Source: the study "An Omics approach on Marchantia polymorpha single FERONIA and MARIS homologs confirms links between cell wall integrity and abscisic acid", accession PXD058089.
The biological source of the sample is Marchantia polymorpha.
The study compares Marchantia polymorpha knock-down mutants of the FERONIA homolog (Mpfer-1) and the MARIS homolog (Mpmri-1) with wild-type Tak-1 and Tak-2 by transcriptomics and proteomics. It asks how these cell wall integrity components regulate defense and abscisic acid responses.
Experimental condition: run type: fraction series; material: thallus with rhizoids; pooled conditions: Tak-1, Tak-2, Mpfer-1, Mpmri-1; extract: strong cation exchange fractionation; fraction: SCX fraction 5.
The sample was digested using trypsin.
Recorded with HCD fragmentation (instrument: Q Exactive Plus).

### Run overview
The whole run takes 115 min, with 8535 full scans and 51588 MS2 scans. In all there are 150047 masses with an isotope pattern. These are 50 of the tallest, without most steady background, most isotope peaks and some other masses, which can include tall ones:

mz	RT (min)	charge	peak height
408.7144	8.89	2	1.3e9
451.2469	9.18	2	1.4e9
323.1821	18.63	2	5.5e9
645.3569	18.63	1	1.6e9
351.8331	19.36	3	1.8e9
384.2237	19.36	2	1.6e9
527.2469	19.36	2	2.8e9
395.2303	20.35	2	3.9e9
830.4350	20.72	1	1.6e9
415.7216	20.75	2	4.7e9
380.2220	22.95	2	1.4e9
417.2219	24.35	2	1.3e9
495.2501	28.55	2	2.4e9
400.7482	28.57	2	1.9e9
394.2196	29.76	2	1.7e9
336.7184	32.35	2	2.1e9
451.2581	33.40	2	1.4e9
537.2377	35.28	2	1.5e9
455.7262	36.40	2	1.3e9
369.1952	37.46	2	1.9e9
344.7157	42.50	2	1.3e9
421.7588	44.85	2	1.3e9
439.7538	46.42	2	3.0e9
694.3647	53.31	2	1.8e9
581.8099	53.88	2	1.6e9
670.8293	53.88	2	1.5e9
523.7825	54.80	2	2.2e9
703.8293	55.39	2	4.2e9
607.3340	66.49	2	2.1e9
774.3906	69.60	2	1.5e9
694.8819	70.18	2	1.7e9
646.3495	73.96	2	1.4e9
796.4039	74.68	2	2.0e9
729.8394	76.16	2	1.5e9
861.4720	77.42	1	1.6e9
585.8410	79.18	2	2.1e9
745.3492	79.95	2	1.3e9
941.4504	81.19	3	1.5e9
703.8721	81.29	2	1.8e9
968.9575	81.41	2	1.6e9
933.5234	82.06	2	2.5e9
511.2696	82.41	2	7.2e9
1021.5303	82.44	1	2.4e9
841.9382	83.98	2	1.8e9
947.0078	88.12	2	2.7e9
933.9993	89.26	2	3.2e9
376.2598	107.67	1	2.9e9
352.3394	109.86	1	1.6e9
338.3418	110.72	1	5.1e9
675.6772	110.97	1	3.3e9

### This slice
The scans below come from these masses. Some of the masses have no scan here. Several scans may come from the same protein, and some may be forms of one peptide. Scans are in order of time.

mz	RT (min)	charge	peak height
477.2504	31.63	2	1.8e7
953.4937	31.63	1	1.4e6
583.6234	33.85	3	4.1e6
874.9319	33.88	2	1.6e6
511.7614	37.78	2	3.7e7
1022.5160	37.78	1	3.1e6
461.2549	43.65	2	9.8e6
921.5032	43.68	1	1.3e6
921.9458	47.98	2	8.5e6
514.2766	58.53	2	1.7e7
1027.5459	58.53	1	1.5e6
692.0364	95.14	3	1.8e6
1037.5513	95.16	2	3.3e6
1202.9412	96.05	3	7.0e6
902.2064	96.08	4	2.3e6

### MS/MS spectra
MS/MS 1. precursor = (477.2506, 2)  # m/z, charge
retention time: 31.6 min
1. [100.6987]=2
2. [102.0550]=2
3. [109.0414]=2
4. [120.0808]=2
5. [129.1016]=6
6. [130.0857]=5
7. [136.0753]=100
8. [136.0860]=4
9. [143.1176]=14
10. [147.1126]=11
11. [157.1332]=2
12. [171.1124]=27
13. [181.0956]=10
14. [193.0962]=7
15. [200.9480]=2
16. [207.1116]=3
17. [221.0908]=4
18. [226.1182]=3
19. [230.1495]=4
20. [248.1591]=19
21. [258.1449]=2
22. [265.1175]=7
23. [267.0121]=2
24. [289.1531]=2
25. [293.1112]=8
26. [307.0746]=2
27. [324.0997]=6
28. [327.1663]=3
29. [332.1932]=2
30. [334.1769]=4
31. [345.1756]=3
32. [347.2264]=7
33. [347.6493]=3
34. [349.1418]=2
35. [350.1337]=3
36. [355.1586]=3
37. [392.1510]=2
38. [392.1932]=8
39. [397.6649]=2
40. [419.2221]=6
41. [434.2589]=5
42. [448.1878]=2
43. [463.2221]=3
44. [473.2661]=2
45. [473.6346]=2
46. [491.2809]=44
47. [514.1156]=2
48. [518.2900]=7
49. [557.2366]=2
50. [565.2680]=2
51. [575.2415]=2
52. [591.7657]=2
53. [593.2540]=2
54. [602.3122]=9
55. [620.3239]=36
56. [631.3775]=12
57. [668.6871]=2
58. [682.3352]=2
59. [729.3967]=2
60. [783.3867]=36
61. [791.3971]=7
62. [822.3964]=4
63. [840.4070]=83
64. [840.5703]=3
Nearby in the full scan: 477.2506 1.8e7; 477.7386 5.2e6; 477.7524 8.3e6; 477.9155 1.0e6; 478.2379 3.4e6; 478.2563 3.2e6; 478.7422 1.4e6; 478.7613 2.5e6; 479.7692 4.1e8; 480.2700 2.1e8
Ions assigned: 136.0753 -> imm Y, 840.4070 -> y8+, 491.2809 -> y5+, 783.3867 -> y7+, 620.3239 -> y6+, 171.1124 -> b2+, 248.1591 -> y2+, 143.1176 -> a2+, 147.1126 -> y1+, 602.3122 -> y6-H2O+, 293.1112 -> internal YE, 392.1932 -> y7++, 193.0962 -> internal GY-CO, 265.1175 -> internal YE-CO, 347.2264 -> y3+, 129.1016 -> y1-H2O+, 434.2589 -> y4+, 130.0857 -> y1-NH3+, 822.3964 -> y8-H2O+, 230.1495 -> y2-H2O+, 221.0908 -> internal GY, 334.1769 -> b3+, 350.1337 -> internal GYE, 345.1756 -> internal GSVT, 463.2221 -> b4+, 473.2661 -> y5-H2O+, 102.0550 -> imm E
Putative peptide: LGYEGSVTK
P(correct): 99%
Alternative assignments: none close
Protein: Uncharacterized protein (Mp_1g03140, A0AAF6AKZ6)

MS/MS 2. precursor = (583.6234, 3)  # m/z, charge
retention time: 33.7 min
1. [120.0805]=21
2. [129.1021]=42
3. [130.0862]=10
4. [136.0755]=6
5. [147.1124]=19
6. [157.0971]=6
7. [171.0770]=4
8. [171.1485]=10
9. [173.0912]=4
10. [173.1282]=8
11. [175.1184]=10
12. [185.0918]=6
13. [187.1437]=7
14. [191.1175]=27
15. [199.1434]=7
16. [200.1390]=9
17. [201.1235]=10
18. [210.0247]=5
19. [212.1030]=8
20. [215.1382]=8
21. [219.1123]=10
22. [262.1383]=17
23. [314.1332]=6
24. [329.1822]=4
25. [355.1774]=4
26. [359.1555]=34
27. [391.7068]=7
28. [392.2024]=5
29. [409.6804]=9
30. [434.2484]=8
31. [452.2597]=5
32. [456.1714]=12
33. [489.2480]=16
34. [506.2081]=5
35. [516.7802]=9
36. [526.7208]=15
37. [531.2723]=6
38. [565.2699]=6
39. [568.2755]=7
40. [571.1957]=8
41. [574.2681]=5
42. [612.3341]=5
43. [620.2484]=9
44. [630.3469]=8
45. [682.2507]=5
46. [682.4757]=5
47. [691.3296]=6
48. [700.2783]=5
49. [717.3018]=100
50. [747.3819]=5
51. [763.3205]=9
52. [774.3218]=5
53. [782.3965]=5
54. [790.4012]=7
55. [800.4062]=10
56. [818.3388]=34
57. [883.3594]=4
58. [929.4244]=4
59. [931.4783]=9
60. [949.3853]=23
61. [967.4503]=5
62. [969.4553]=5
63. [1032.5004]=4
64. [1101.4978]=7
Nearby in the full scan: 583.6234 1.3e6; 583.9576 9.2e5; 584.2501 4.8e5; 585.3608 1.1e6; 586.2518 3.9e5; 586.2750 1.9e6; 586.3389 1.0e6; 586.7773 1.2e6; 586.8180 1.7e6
Ions assigned: 717.3018 -> y6+, 129.1021 -> y1-H2O+, 359.1555 -> y6++, 818.3388 -> y7+, 147.1124 -> y1+, 262.1383 -> y2+, 456.1714 -> internal PNED, 800.4062 -> b8-H2O+, 130.0862 -> y1-NH3+, 201.1235 -> internal TV, 409.6804 -> y7++, 620.2484 -> y5+, 200.1390 -> b2+, 516.7802 -> b10++, 571.1957 -> internal PNEDD, 215.1382 -> internal TL, 212.1030 -> internal PN, 173.1282 -> internal TV-CO, 630.3469 -> b6+, 1101.4978 -> y10-H2O+, 187.1437 -> internal TL-CO, 531.2723 -> b5+, 612.3341 -> b6-H2O+, 506.2081 -> y4+, 700.2783 -> y6-NH3+, 329.1822 -> b3+, 1032.5004 -> y9+
Putative peptide: AKETTVSTLTPNEDDK
P(correct): 99%
Alternative assignments: none close
Protein: Uncharacterized protein (Mp_1g03140, A0AAF6AKZ6)

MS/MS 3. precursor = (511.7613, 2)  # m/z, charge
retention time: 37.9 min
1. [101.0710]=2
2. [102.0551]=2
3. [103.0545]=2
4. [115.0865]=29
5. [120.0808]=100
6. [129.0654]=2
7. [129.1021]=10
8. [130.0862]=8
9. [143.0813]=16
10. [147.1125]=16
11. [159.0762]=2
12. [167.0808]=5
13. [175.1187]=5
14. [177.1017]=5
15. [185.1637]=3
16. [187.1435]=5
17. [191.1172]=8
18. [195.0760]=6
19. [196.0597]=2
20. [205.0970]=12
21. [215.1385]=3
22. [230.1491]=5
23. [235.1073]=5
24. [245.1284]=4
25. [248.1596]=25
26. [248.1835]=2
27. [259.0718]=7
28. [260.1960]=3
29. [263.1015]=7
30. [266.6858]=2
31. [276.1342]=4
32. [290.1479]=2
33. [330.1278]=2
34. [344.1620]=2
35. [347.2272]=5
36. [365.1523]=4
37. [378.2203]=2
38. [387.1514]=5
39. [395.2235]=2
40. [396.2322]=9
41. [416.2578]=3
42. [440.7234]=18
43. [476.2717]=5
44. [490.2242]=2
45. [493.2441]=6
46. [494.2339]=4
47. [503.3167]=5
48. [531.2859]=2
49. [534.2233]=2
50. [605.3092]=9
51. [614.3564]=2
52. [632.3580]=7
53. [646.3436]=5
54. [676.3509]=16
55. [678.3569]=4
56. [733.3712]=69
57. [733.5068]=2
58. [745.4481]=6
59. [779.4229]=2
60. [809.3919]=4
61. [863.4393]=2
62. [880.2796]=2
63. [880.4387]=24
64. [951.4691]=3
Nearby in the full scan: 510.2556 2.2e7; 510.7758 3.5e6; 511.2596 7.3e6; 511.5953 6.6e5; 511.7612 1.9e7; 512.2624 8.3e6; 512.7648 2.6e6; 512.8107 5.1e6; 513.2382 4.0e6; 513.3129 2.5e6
Ions assigned: 120.0808 -> imm F, 733.3712 -> y7+, 115.0865 -> a2+, 248.1596 -> y2+, 880.4387 -> y8+, 440.7234 -> y8++, 676.3509 -> y6+, 147.1125 -> y1+, 143.0813 -> b2+, 205.0970 -> internal FG, 129.1021 -> y1-H2O+, 605.3092 -> y5+, 130.0862 -> y1-NH3+, 230.1491 -> y2-H2O+, 177.1017 -> internal FG-CO, 387.1514 -> internal GAEE, 347.2272 -> y3+, 476.2717 -> y4+, 276.1342 -> internal AFG, 951.4691 -> y9+, 290.1479 -> b3+, 102.0551 -> imm E, 129.0654 -> internal GA, 101.0710 -> internal GA-CO, 330.1278 -> internal AEE
Putative peptide: AAFGAEEVTK
P(correct): 99%
Alternative assignments: none close
Protein: VOC domain-containing protein (AXG93_3040s1390, A0A176W188)

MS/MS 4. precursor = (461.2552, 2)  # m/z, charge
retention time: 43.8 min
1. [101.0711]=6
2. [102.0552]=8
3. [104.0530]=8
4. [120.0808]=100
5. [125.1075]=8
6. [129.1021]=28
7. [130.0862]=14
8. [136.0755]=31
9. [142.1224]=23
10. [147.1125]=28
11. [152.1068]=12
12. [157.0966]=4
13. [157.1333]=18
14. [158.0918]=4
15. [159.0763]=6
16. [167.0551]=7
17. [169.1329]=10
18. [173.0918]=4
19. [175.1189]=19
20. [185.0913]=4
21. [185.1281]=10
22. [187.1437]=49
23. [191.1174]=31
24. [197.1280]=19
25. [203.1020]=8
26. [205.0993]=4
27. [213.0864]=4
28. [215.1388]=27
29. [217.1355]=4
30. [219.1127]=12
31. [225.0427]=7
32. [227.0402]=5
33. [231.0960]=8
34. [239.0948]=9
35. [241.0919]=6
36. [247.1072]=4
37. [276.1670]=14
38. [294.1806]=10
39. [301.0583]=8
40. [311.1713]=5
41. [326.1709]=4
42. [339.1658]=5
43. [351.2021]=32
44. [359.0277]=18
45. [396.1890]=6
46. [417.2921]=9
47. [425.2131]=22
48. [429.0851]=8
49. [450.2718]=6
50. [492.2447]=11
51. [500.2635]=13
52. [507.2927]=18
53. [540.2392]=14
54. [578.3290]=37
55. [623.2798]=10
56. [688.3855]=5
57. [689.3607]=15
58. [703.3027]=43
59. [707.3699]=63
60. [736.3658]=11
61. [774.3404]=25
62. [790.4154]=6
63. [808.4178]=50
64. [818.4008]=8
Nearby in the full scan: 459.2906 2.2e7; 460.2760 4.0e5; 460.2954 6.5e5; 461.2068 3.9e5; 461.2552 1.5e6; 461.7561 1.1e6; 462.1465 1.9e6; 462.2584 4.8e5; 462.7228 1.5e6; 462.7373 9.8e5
Ions assigned: 120.0808 -> imm F, 707.3699 -> y7+, 808.4178 -> y8+, 187.1437 -> a2+, 578.3290 -> y6+, 351.2021 -> y3+, 129.1021 -> y1-H2O+, 147.1125 -> y1+, 215.1388 -> b2+, 197.1280 -> b2-H2O+, 507.2927 -> y5+, 689.3607 -> y7-H2O+, 130.0862 -> y1-NH3+, 294.1806 -> y2+, 203.1020 -> internal TE-CO, 102.0552 -> imm E, 231.0960 -> internal TE, 450.2718 -> y4+, 790.4154 -> y8-H2O+, 326.1709 -> b3-H2O+, 213.0864 -> internal TE-H2O, 157.0966 -> internal GV
Putative peptide: LTEAGVGFK
P(correct): 99%
Alternative assignments: none close
Protein: Uncharacterized protein (Mp_1g03140, A0AAF6AKZ6)

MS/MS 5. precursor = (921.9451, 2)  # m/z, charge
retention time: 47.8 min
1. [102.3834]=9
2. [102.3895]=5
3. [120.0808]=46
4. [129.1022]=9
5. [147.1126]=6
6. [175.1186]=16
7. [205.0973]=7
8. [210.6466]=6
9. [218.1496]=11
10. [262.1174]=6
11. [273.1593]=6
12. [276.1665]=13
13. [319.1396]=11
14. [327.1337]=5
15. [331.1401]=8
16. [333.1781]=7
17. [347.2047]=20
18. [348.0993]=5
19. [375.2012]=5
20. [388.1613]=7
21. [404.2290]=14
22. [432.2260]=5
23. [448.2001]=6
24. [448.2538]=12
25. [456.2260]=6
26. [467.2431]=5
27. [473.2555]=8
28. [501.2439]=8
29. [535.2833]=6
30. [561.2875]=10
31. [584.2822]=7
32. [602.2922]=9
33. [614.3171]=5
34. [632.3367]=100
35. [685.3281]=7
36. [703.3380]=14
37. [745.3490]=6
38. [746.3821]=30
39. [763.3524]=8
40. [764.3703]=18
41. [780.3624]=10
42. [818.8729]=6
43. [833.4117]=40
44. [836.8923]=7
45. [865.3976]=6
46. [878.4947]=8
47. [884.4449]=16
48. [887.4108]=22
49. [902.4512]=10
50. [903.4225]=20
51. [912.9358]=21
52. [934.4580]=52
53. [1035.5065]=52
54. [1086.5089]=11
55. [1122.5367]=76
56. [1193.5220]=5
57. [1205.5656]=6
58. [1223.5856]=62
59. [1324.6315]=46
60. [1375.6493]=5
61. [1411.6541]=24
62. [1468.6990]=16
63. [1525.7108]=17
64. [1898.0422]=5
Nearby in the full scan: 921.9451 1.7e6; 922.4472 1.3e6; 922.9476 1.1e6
Ions assigned: 632.3367 -> y6+, 1122.5367 -> y11+, 1223.5856 -> y12+, 1035.5065 -> y10+, 934.4580 -> y9+, 120.0808 -> imm F, 1324.6315 -> y13+, 833.4117 -> y8+, 746.3821 -> y7+, 1411.6541 -> y14+, 912.9358 -> p-H2O++, 347.2047 -> y3+, 1525.7108 -> y16+, 1468.6990 -> y15+, 175.1186 -> y1+, 703.3380 -> b8-H2O+, 404.2290 -> a5+, 276.1665 -> y2+, 448.2538 -> y4+, 319.1396 -> internal GFGG, 602.2922 -> b7-H2O+, 501.2439 -> b6-H2O+, 763.3524 -> y16++, 836.8923 -> y17++, 205.0973 -> internal GF, 262.1174 -> internal GFG, 535.2833 -> y5+, 865.3976 -> y18++, 1205.5656 -> y12-H2O+, 432.2260 -> b5+, 375.2012 -> b4+
Putative peptide: LGFGGSTTSTTSNPSTATR
P(correct): 99%
Alternative assignments: none close
Protein: Uncharacterized protein (Mp_1g03140, A0AAF6AKZ6)

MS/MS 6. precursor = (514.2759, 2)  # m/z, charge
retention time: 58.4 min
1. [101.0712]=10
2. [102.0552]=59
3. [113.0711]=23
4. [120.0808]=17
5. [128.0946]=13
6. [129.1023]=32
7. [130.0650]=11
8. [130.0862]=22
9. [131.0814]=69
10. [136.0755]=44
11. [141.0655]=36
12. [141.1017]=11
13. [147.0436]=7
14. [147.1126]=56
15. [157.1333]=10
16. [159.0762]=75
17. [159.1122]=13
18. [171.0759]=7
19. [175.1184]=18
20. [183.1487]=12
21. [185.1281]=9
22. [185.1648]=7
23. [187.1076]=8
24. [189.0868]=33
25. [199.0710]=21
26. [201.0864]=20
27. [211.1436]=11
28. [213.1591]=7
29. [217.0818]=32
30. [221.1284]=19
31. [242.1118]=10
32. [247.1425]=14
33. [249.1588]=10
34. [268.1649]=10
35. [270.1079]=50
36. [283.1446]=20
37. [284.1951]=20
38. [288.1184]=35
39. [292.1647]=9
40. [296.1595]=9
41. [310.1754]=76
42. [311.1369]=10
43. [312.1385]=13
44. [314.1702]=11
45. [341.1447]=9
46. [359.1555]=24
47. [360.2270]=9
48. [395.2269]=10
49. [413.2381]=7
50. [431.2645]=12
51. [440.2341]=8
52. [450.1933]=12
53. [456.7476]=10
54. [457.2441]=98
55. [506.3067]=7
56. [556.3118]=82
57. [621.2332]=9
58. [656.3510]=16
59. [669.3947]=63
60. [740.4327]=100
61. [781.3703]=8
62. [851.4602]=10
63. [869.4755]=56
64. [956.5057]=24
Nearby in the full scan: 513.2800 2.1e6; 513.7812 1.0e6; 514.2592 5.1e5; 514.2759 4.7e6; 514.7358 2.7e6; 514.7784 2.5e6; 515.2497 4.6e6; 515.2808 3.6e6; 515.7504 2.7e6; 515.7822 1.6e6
Ions assigned: 740.4327 -> y6+, 457.2441 -> y3+, 556.3118 -> y4+, 310.1754 -> y2+, 159.0762 -> b2+, 131.0814 -> a2+, 669.3947 -> y5+, 102.0552 -> imm E, 147.1126 -> y1+, 869.4755 -> y7+, 270.1079 -> b3-H2O+, 136.0755 -> imm Y, 141.0655 -> b2-H2O+, 288.1184 -> b3+, 189.0868 -> internal SE-CO, 217.0818 -> internal SE, 129.1023 -> y1-H2O+, 956.5057 -> y8+, 359.1555 -> b4+, 130.0862 -> y1-NH3+, 199.0710 -> internal SE-H2O, 284.1951 -> internal AIV, 201.0864 -> internal EA, 283.1446 -> internal FY-CO, 120.0808 -> imm F, 247.1425 -> internal VF, 431.2645 -> internal AIVF, 314.1702 -> internal EAI, 851.4602 -> y7-H2O+, 157.1333 -> internal AI-CO, 311.1369 -> internal FY, 360.2270 -> internal IVF, 292.1647 -> y2-H2O+, 341.1447 -> b4-H2O+, 296.1595 -> internal EAI-H2O, 185.1281 -> internal AI, 413.2381 -> internal EAIV, 213.1591 -> internal IV, 185.1648 -> internal IV-CO
Putative peptide: ASEAIVFYK
P(correct): 99%
Alternative assignments: none close
Protein: VOC domain-containing protein (AXG93_3040s1390, A0A176W188)

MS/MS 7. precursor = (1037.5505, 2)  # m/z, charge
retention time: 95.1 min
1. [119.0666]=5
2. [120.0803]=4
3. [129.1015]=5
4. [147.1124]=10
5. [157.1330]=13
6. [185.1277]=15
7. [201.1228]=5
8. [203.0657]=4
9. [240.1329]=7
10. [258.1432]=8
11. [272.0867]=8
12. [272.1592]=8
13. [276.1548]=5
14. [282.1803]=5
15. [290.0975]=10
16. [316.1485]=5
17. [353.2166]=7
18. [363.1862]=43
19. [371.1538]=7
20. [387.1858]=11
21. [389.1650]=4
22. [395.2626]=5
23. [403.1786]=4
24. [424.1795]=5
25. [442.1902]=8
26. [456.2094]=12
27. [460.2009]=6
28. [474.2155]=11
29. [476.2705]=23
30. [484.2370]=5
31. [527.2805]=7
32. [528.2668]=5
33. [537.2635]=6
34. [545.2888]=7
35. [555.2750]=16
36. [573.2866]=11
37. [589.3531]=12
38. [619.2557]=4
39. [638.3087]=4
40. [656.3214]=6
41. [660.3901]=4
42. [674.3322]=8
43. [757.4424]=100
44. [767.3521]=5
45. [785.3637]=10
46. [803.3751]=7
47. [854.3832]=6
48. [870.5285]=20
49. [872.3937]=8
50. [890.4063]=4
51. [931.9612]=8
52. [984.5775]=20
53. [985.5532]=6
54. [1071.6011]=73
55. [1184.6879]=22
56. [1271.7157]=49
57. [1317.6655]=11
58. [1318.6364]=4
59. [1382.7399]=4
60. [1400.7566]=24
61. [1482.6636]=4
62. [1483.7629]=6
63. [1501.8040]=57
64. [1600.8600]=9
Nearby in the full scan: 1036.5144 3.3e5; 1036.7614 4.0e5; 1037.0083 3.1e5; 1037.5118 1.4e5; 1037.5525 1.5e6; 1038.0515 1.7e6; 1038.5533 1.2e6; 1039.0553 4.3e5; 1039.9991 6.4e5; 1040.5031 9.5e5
Ions assigned: 757.4424 -> y7+, 1071.6011 -> y10+, 1501.8040 -> y14+, 1271.7157 -> y12+, 363.1862 -> y3+, 1400.7566 -> y13+, 476.2705 -> y4+, 1184.6879 -> y11+, 870.5285 -> y8+, 984.5775 -> y9+, 555.2750 -> b6-H2O+, 185.1277 -> b2+, 157.1330 -> a2+, 589.3531 -> y5+, 456.2094 -> b5-H2O+, 474.2155 -> b5+, 573.2866 -> b6+, 387.1858 -> b4+, 785.3637 -> b8-H2O+, 290.0975 -> internal SDS, 147.1124 -> y1+, 1600.8600 -> y15+, 872.3937 -> b9-H2O+, 272.1592 -> b3+, 258.1432 -> y2-H2O+, 272.0867 -> internal SDS-H2O, 674.3322 -> b7+, 545.2888 -> a6+, 803.3751 -> b8+, 656.3214 -> b7-H2O+, 129.1015 -> y1-H2O+, 395.2626 -> internal LPAL, 282.1803 -> internal LPA, 276.1548 -> y2+, 316.1485 -> internal LSD, 201.1228 -> internal LS, 660.3901 -> y6+, 203.0657 -> internal SD, 1382.7399 -> y13-H2O+, 403.1786 -> internal LSDS, 389.1650 -> internal SDSV, 890.4063 -> b9+
Putative peptide: ALSDSVTESISNLPALLSEK
P(correct): 99%
Alternative assignments: none close
Protein: Uncharacterized protein (Mp_1g03140, A0AAF6AKZ6)

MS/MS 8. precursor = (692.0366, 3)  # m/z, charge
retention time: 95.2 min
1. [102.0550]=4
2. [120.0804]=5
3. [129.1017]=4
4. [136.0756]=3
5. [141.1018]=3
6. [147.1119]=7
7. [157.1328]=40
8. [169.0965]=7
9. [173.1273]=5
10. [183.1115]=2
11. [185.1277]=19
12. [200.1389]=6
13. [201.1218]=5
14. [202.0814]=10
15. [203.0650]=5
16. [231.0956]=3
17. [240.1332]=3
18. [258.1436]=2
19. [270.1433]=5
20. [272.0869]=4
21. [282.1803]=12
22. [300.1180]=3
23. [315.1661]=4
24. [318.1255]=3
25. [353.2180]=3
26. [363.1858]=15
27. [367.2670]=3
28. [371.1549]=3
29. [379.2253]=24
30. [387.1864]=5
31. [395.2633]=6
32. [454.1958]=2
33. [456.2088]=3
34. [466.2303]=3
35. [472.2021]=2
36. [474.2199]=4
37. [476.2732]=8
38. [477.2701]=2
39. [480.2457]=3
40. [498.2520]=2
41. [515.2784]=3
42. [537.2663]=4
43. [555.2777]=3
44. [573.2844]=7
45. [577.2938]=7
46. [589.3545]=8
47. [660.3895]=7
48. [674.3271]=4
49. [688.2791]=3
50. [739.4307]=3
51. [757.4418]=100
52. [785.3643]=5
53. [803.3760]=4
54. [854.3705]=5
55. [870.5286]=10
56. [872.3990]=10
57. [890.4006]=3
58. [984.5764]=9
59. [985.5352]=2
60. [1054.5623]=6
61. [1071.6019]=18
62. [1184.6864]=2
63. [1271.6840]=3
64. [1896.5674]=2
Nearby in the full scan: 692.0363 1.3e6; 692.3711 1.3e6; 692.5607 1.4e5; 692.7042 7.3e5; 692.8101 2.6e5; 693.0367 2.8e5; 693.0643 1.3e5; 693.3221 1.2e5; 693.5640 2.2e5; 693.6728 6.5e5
The same neutral mass as scan 7, in a different charge state and at about the same time. The peaks in common include that scan's y4+, y5+, y6+, y7+, y8+, y9+, y10+ and y11+.
Ions assigned: 757.4418 -> y7+, 157.1328 -> a2+, 379.2253 -> y7++, 185.1277 -> b2+, 1071.6019 -> y10+, 363.1858 -> y3+, 282.1803 -> internal LPA, 202.0814 -> internal SN, 870.5286 -> y8+, 872.3990 -> b9-H2O+, 984.5764 -> y9+, 589.3545 -> y5+, 476.2732 -> y4+, 660.3895 -> y6+, 573.2844 -> b6+, 147.1119 -> y1+, 169.0965 -> internal PA, 1054.5623 -> y10-NH3+, 395.2633 -> internal LPAL, 201.1218 -> internal LS, 203.0650 -> internal SD, 387.1864 -> b4+, 173.1273 -> internal LS-CO, 785.3643 -> b8-H2O+, 129.1017 -> y1-H2O+, 315.1661 -> internal ISN, 102.0550 -> imm E, 803.3760 -> b8+, 474.2199 -> b5+, 674.3271 -> b7+, 456.2088 -> b5-H2O+, 739.4307 -> y7-H2O+, 890.4006 -> b9+, 555.2777 -> b6-H2O+, 141.1018 -> internal PA-CO, 231.0956 -> internal TE, 1184.6864 -> y11+, 183.1115 -> internal LS-H2O, 258.1436 -> y2-H2O+
Putative peptide: ALSDSVTESISNLPALLSEK
P(correct): 99%
Alternative assignments: none close
Protein: Uncharacterized protein (Mp_1g03140, A0AAF6AKZ6)

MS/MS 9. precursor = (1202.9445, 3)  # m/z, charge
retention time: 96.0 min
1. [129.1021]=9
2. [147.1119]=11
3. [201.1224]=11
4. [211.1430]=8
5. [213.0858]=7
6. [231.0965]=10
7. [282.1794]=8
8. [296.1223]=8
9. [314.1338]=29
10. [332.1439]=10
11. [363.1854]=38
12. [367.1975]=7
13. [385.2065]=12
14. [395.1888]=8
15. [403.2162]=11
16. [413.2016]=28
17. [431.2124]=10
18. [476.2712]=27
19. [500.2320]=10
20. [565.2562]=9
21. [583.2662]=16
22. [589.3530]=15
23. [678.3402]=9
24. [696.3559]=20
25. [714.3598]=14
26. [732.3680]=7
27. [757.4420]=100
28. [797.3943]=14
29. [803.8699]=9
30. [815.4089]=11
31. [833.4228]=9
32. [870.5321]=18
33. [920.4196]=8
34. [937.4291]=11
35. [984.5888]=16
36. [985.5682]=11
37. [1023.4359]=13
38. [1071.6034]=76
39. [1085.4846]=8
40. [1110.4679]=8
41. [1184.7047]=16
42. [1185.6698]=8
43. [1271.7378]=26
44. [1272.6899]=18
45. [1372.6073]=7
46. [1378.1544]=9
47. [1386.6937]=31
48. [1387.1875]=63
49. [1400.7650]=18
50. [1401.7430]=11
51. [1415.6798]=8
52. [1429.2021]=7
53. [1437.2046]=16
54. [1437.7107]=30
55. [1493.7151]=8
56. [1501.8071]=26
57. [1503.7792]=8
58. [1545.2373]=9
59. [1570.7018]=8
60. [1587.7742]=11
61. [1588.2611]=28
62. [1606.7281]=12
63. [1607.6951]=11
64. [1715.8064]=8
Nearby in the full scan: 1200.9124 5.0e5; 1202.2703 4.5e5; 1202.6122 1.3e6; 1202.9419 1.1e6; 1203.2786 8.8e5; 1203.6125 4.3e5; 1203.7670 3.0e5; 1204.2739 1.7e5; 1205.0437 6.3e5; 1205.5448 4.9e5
Ions assigned: 757.4420 -> y7+, 1071.6034 -> y10+, 1387.1875 -> y26++ 13C, 363.1854 -> y3+, 1386.6937 -> y26++, 1437.7107 -> y27++ 13C, 314.1338 -> b3-H2O+, 413.2016 -> b4-H2O+, 476.2712 -> y4+, 1501.8071 -> y14+, 1271.7378 -> y12+, 1400.7650 -> y13+, 870.5321 -> y8+, 1184.7047 -> y11+, 984.5888 -> y9+, 1437.2046 -> y27++, 589.3530 -> y5+, 714.3598 -> b7-H2O+, 815.4089 -> b8-H2O+, 147.1119 -> y1+, 403.2162 -> a4+, 201.1224 -> internal TV, 1587.7742 -> y30++, 332.1439 -> b3+, 500.2320 -> b5-H2O+, 431.2124 -> b4+, 231.0965 -> b2+, 1378.1544 -> y26-NH3++, 833.4228 -> b8+, 129.1021 -> y1-H2O+, 1415.6798 -> b27-H2O++, 282.1794 -> internal LPA, 1715.8064 -> b16+, 211.1430 -> internal LP, 732.3680 -> b7+, 213.0858 -> b2-H2O+
Putative peptide: ETTVSTLTPNEDDKALSDSVTESISNLPALLSEK isolated at M+2
P(correct): 95%
Alternative assignments: none close
Protein: Uncharacterized protein (Mp_1g03140, A0AAF6AKZ6)

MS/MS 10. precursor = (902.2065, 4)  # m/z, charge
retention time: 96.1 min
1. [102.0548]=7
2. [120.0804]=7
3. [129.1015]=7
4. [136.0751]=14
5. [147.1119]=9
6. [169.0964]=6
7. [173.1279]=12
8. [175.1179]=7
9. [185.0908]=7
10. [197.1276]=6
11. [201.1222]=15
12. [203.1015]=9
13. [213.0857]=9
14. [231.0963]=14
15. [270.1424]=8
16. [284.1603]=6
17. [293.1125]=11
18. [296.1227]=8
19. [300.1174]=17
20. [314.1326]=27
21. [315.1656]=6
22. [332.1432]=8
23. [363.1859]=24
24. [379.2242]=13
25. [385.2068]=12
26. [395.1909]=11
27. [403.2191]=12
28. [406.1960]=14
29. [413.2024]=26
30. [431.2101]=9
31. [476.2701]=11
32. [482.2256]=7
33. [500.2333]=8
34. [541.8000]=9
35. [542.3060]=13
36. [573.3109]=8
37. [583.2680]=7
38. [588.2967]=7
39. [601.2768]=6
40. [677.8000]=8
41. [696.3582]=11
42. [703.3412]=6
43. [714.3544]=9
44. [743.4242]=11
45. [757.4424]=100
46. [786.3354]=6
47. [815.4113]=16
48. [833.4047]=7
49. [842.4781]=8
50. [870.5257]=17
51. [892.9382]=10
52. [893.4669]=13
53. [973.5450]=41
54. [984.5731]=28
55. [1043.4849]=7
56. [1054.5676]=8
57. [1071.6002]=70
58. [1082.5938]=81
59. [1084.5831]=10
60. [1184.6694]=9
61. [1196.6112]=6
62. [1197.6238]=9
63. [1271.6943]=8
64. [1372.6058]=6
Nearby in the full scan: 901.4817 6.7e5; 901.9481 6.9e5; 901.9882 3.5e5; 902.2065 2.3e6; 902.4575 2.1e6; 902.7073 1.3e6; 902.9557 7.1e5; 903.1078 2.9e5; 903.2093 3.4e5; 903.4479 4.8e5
Ions assigned: 757.4424 -> y7+, 1071.6002 -> y10+, 984.5731 -> y9+, 314.1326 -> b3-H2O+, 413.2024 -> b4-H2O+, 363.1859 -> y3+, 870.5257 -> y8+, 815.4113 -> b8-H2O+, 201.1222 -> internal TV, 231.0963 -> b2+, 379.2242 -> y7++, 173.1279 -> internal TV-CO, 403.2191 -> a4+, 476.2701 -> y4+, 431.2101 -> b4+, 203.1015 -> a2+, 213.0857 -> b2-H2O+, 147.1119 -> y1+, 1054.5676 -> y10-NH3+, 332.1432 -> b3+, 500.2333 -> b5-H2O+, 102.0548 -> a1+, 1043.4849 -> b20-H2O++, 129.1015 -> y1-H2O+, 601.2768 -> b6-H2O+, 315.1656 -> internal DKA, 169.0964 -> internal PA
Putative peptide: ETTVSTLTPNEDDKALSDSVTESISNLPALLSEK isolated at M+1
P(correct): 90%
Alternative assignments: none close
Protein: Uncharacterized protein (Mp_1g03140, A0AAF6AKZ6)

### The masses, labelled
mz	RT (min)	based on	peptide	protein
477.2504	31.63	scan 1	LGYEGSVTK	Uncharacterized protein (A0AAF6AKZ6)
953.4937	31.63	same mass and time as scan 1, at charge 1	LGYEGSVTK	Uncharacterized protein (A0AAF6AKZ6)
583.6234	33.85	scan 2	AKETTVSTLTPNEDDK	Uncharacterized protein (A0AAF6AKZ6)
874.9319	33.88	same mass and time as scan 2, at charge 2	AKETTVSTLTPNEDDK	Uncharacterized protein (A0AAF6AKZ6)
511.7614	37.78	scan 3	AAFGAEEVTK	VOC domain-containing protein (A0A176W188)
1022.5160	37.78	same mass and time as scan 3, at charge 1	AAFGAEEVTK	VOC domain-containing protein (A0A176W188)
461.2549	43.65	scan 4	LTEAGVGFK	Uncharacterized protein (A0AAF6AKZ6)
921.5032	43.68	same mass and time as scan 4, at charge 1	LTEAGVGFK	Uncharacterized protein (A0AAF6AKZ6)
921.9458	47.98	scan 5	LGFGGSTTSTTSNPSTATR	Uncharacterized protein (A0AAF6AKZ6)
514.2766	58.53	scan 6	ASEAIVFYK	VOC domain-containing protein (A0A176W188)
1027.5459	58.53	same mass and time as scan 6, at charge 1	ASEAIVFYK	VOC domain-containing protein (A0A176W188)
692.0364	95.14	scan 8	ALSDSVTESISNLPALLSEK	Uncharacterized protein (A0AAF6AKZ6)
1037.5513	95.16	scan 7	ALSDSVTESISNLPALLSEK	Uncharacterized protein (A0AAF6AKZ6)
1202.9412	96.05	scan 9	ETTVSTLTPNEDDKALSDSVTESISNLPALLSEK isolated at M+2	Uncharacterized protein (A0AAF6AKZ6)
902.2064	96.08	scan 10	ETTVSTLTPNEDDKALSDSVTESISNLPALLSEK isolated at M+1	Uncharacterized protein (A0AAF6AKZ6)

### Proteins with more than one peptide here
- Scans 1, 2, 4, 5, 7, 8, 9 and 10: 6 peptides of Uncharacterized protein (Mp_1g03140, A0AAF6AKZ6). These scans cover residues 565-573, 580-588 and 638-692 of its 789 residues.
- Scans 3 and 6: 2 peptides of VOC domain-containing protein (AXG93_3040s1390, A0A176W188). These scans cover residues 58-76 of its 200 residues.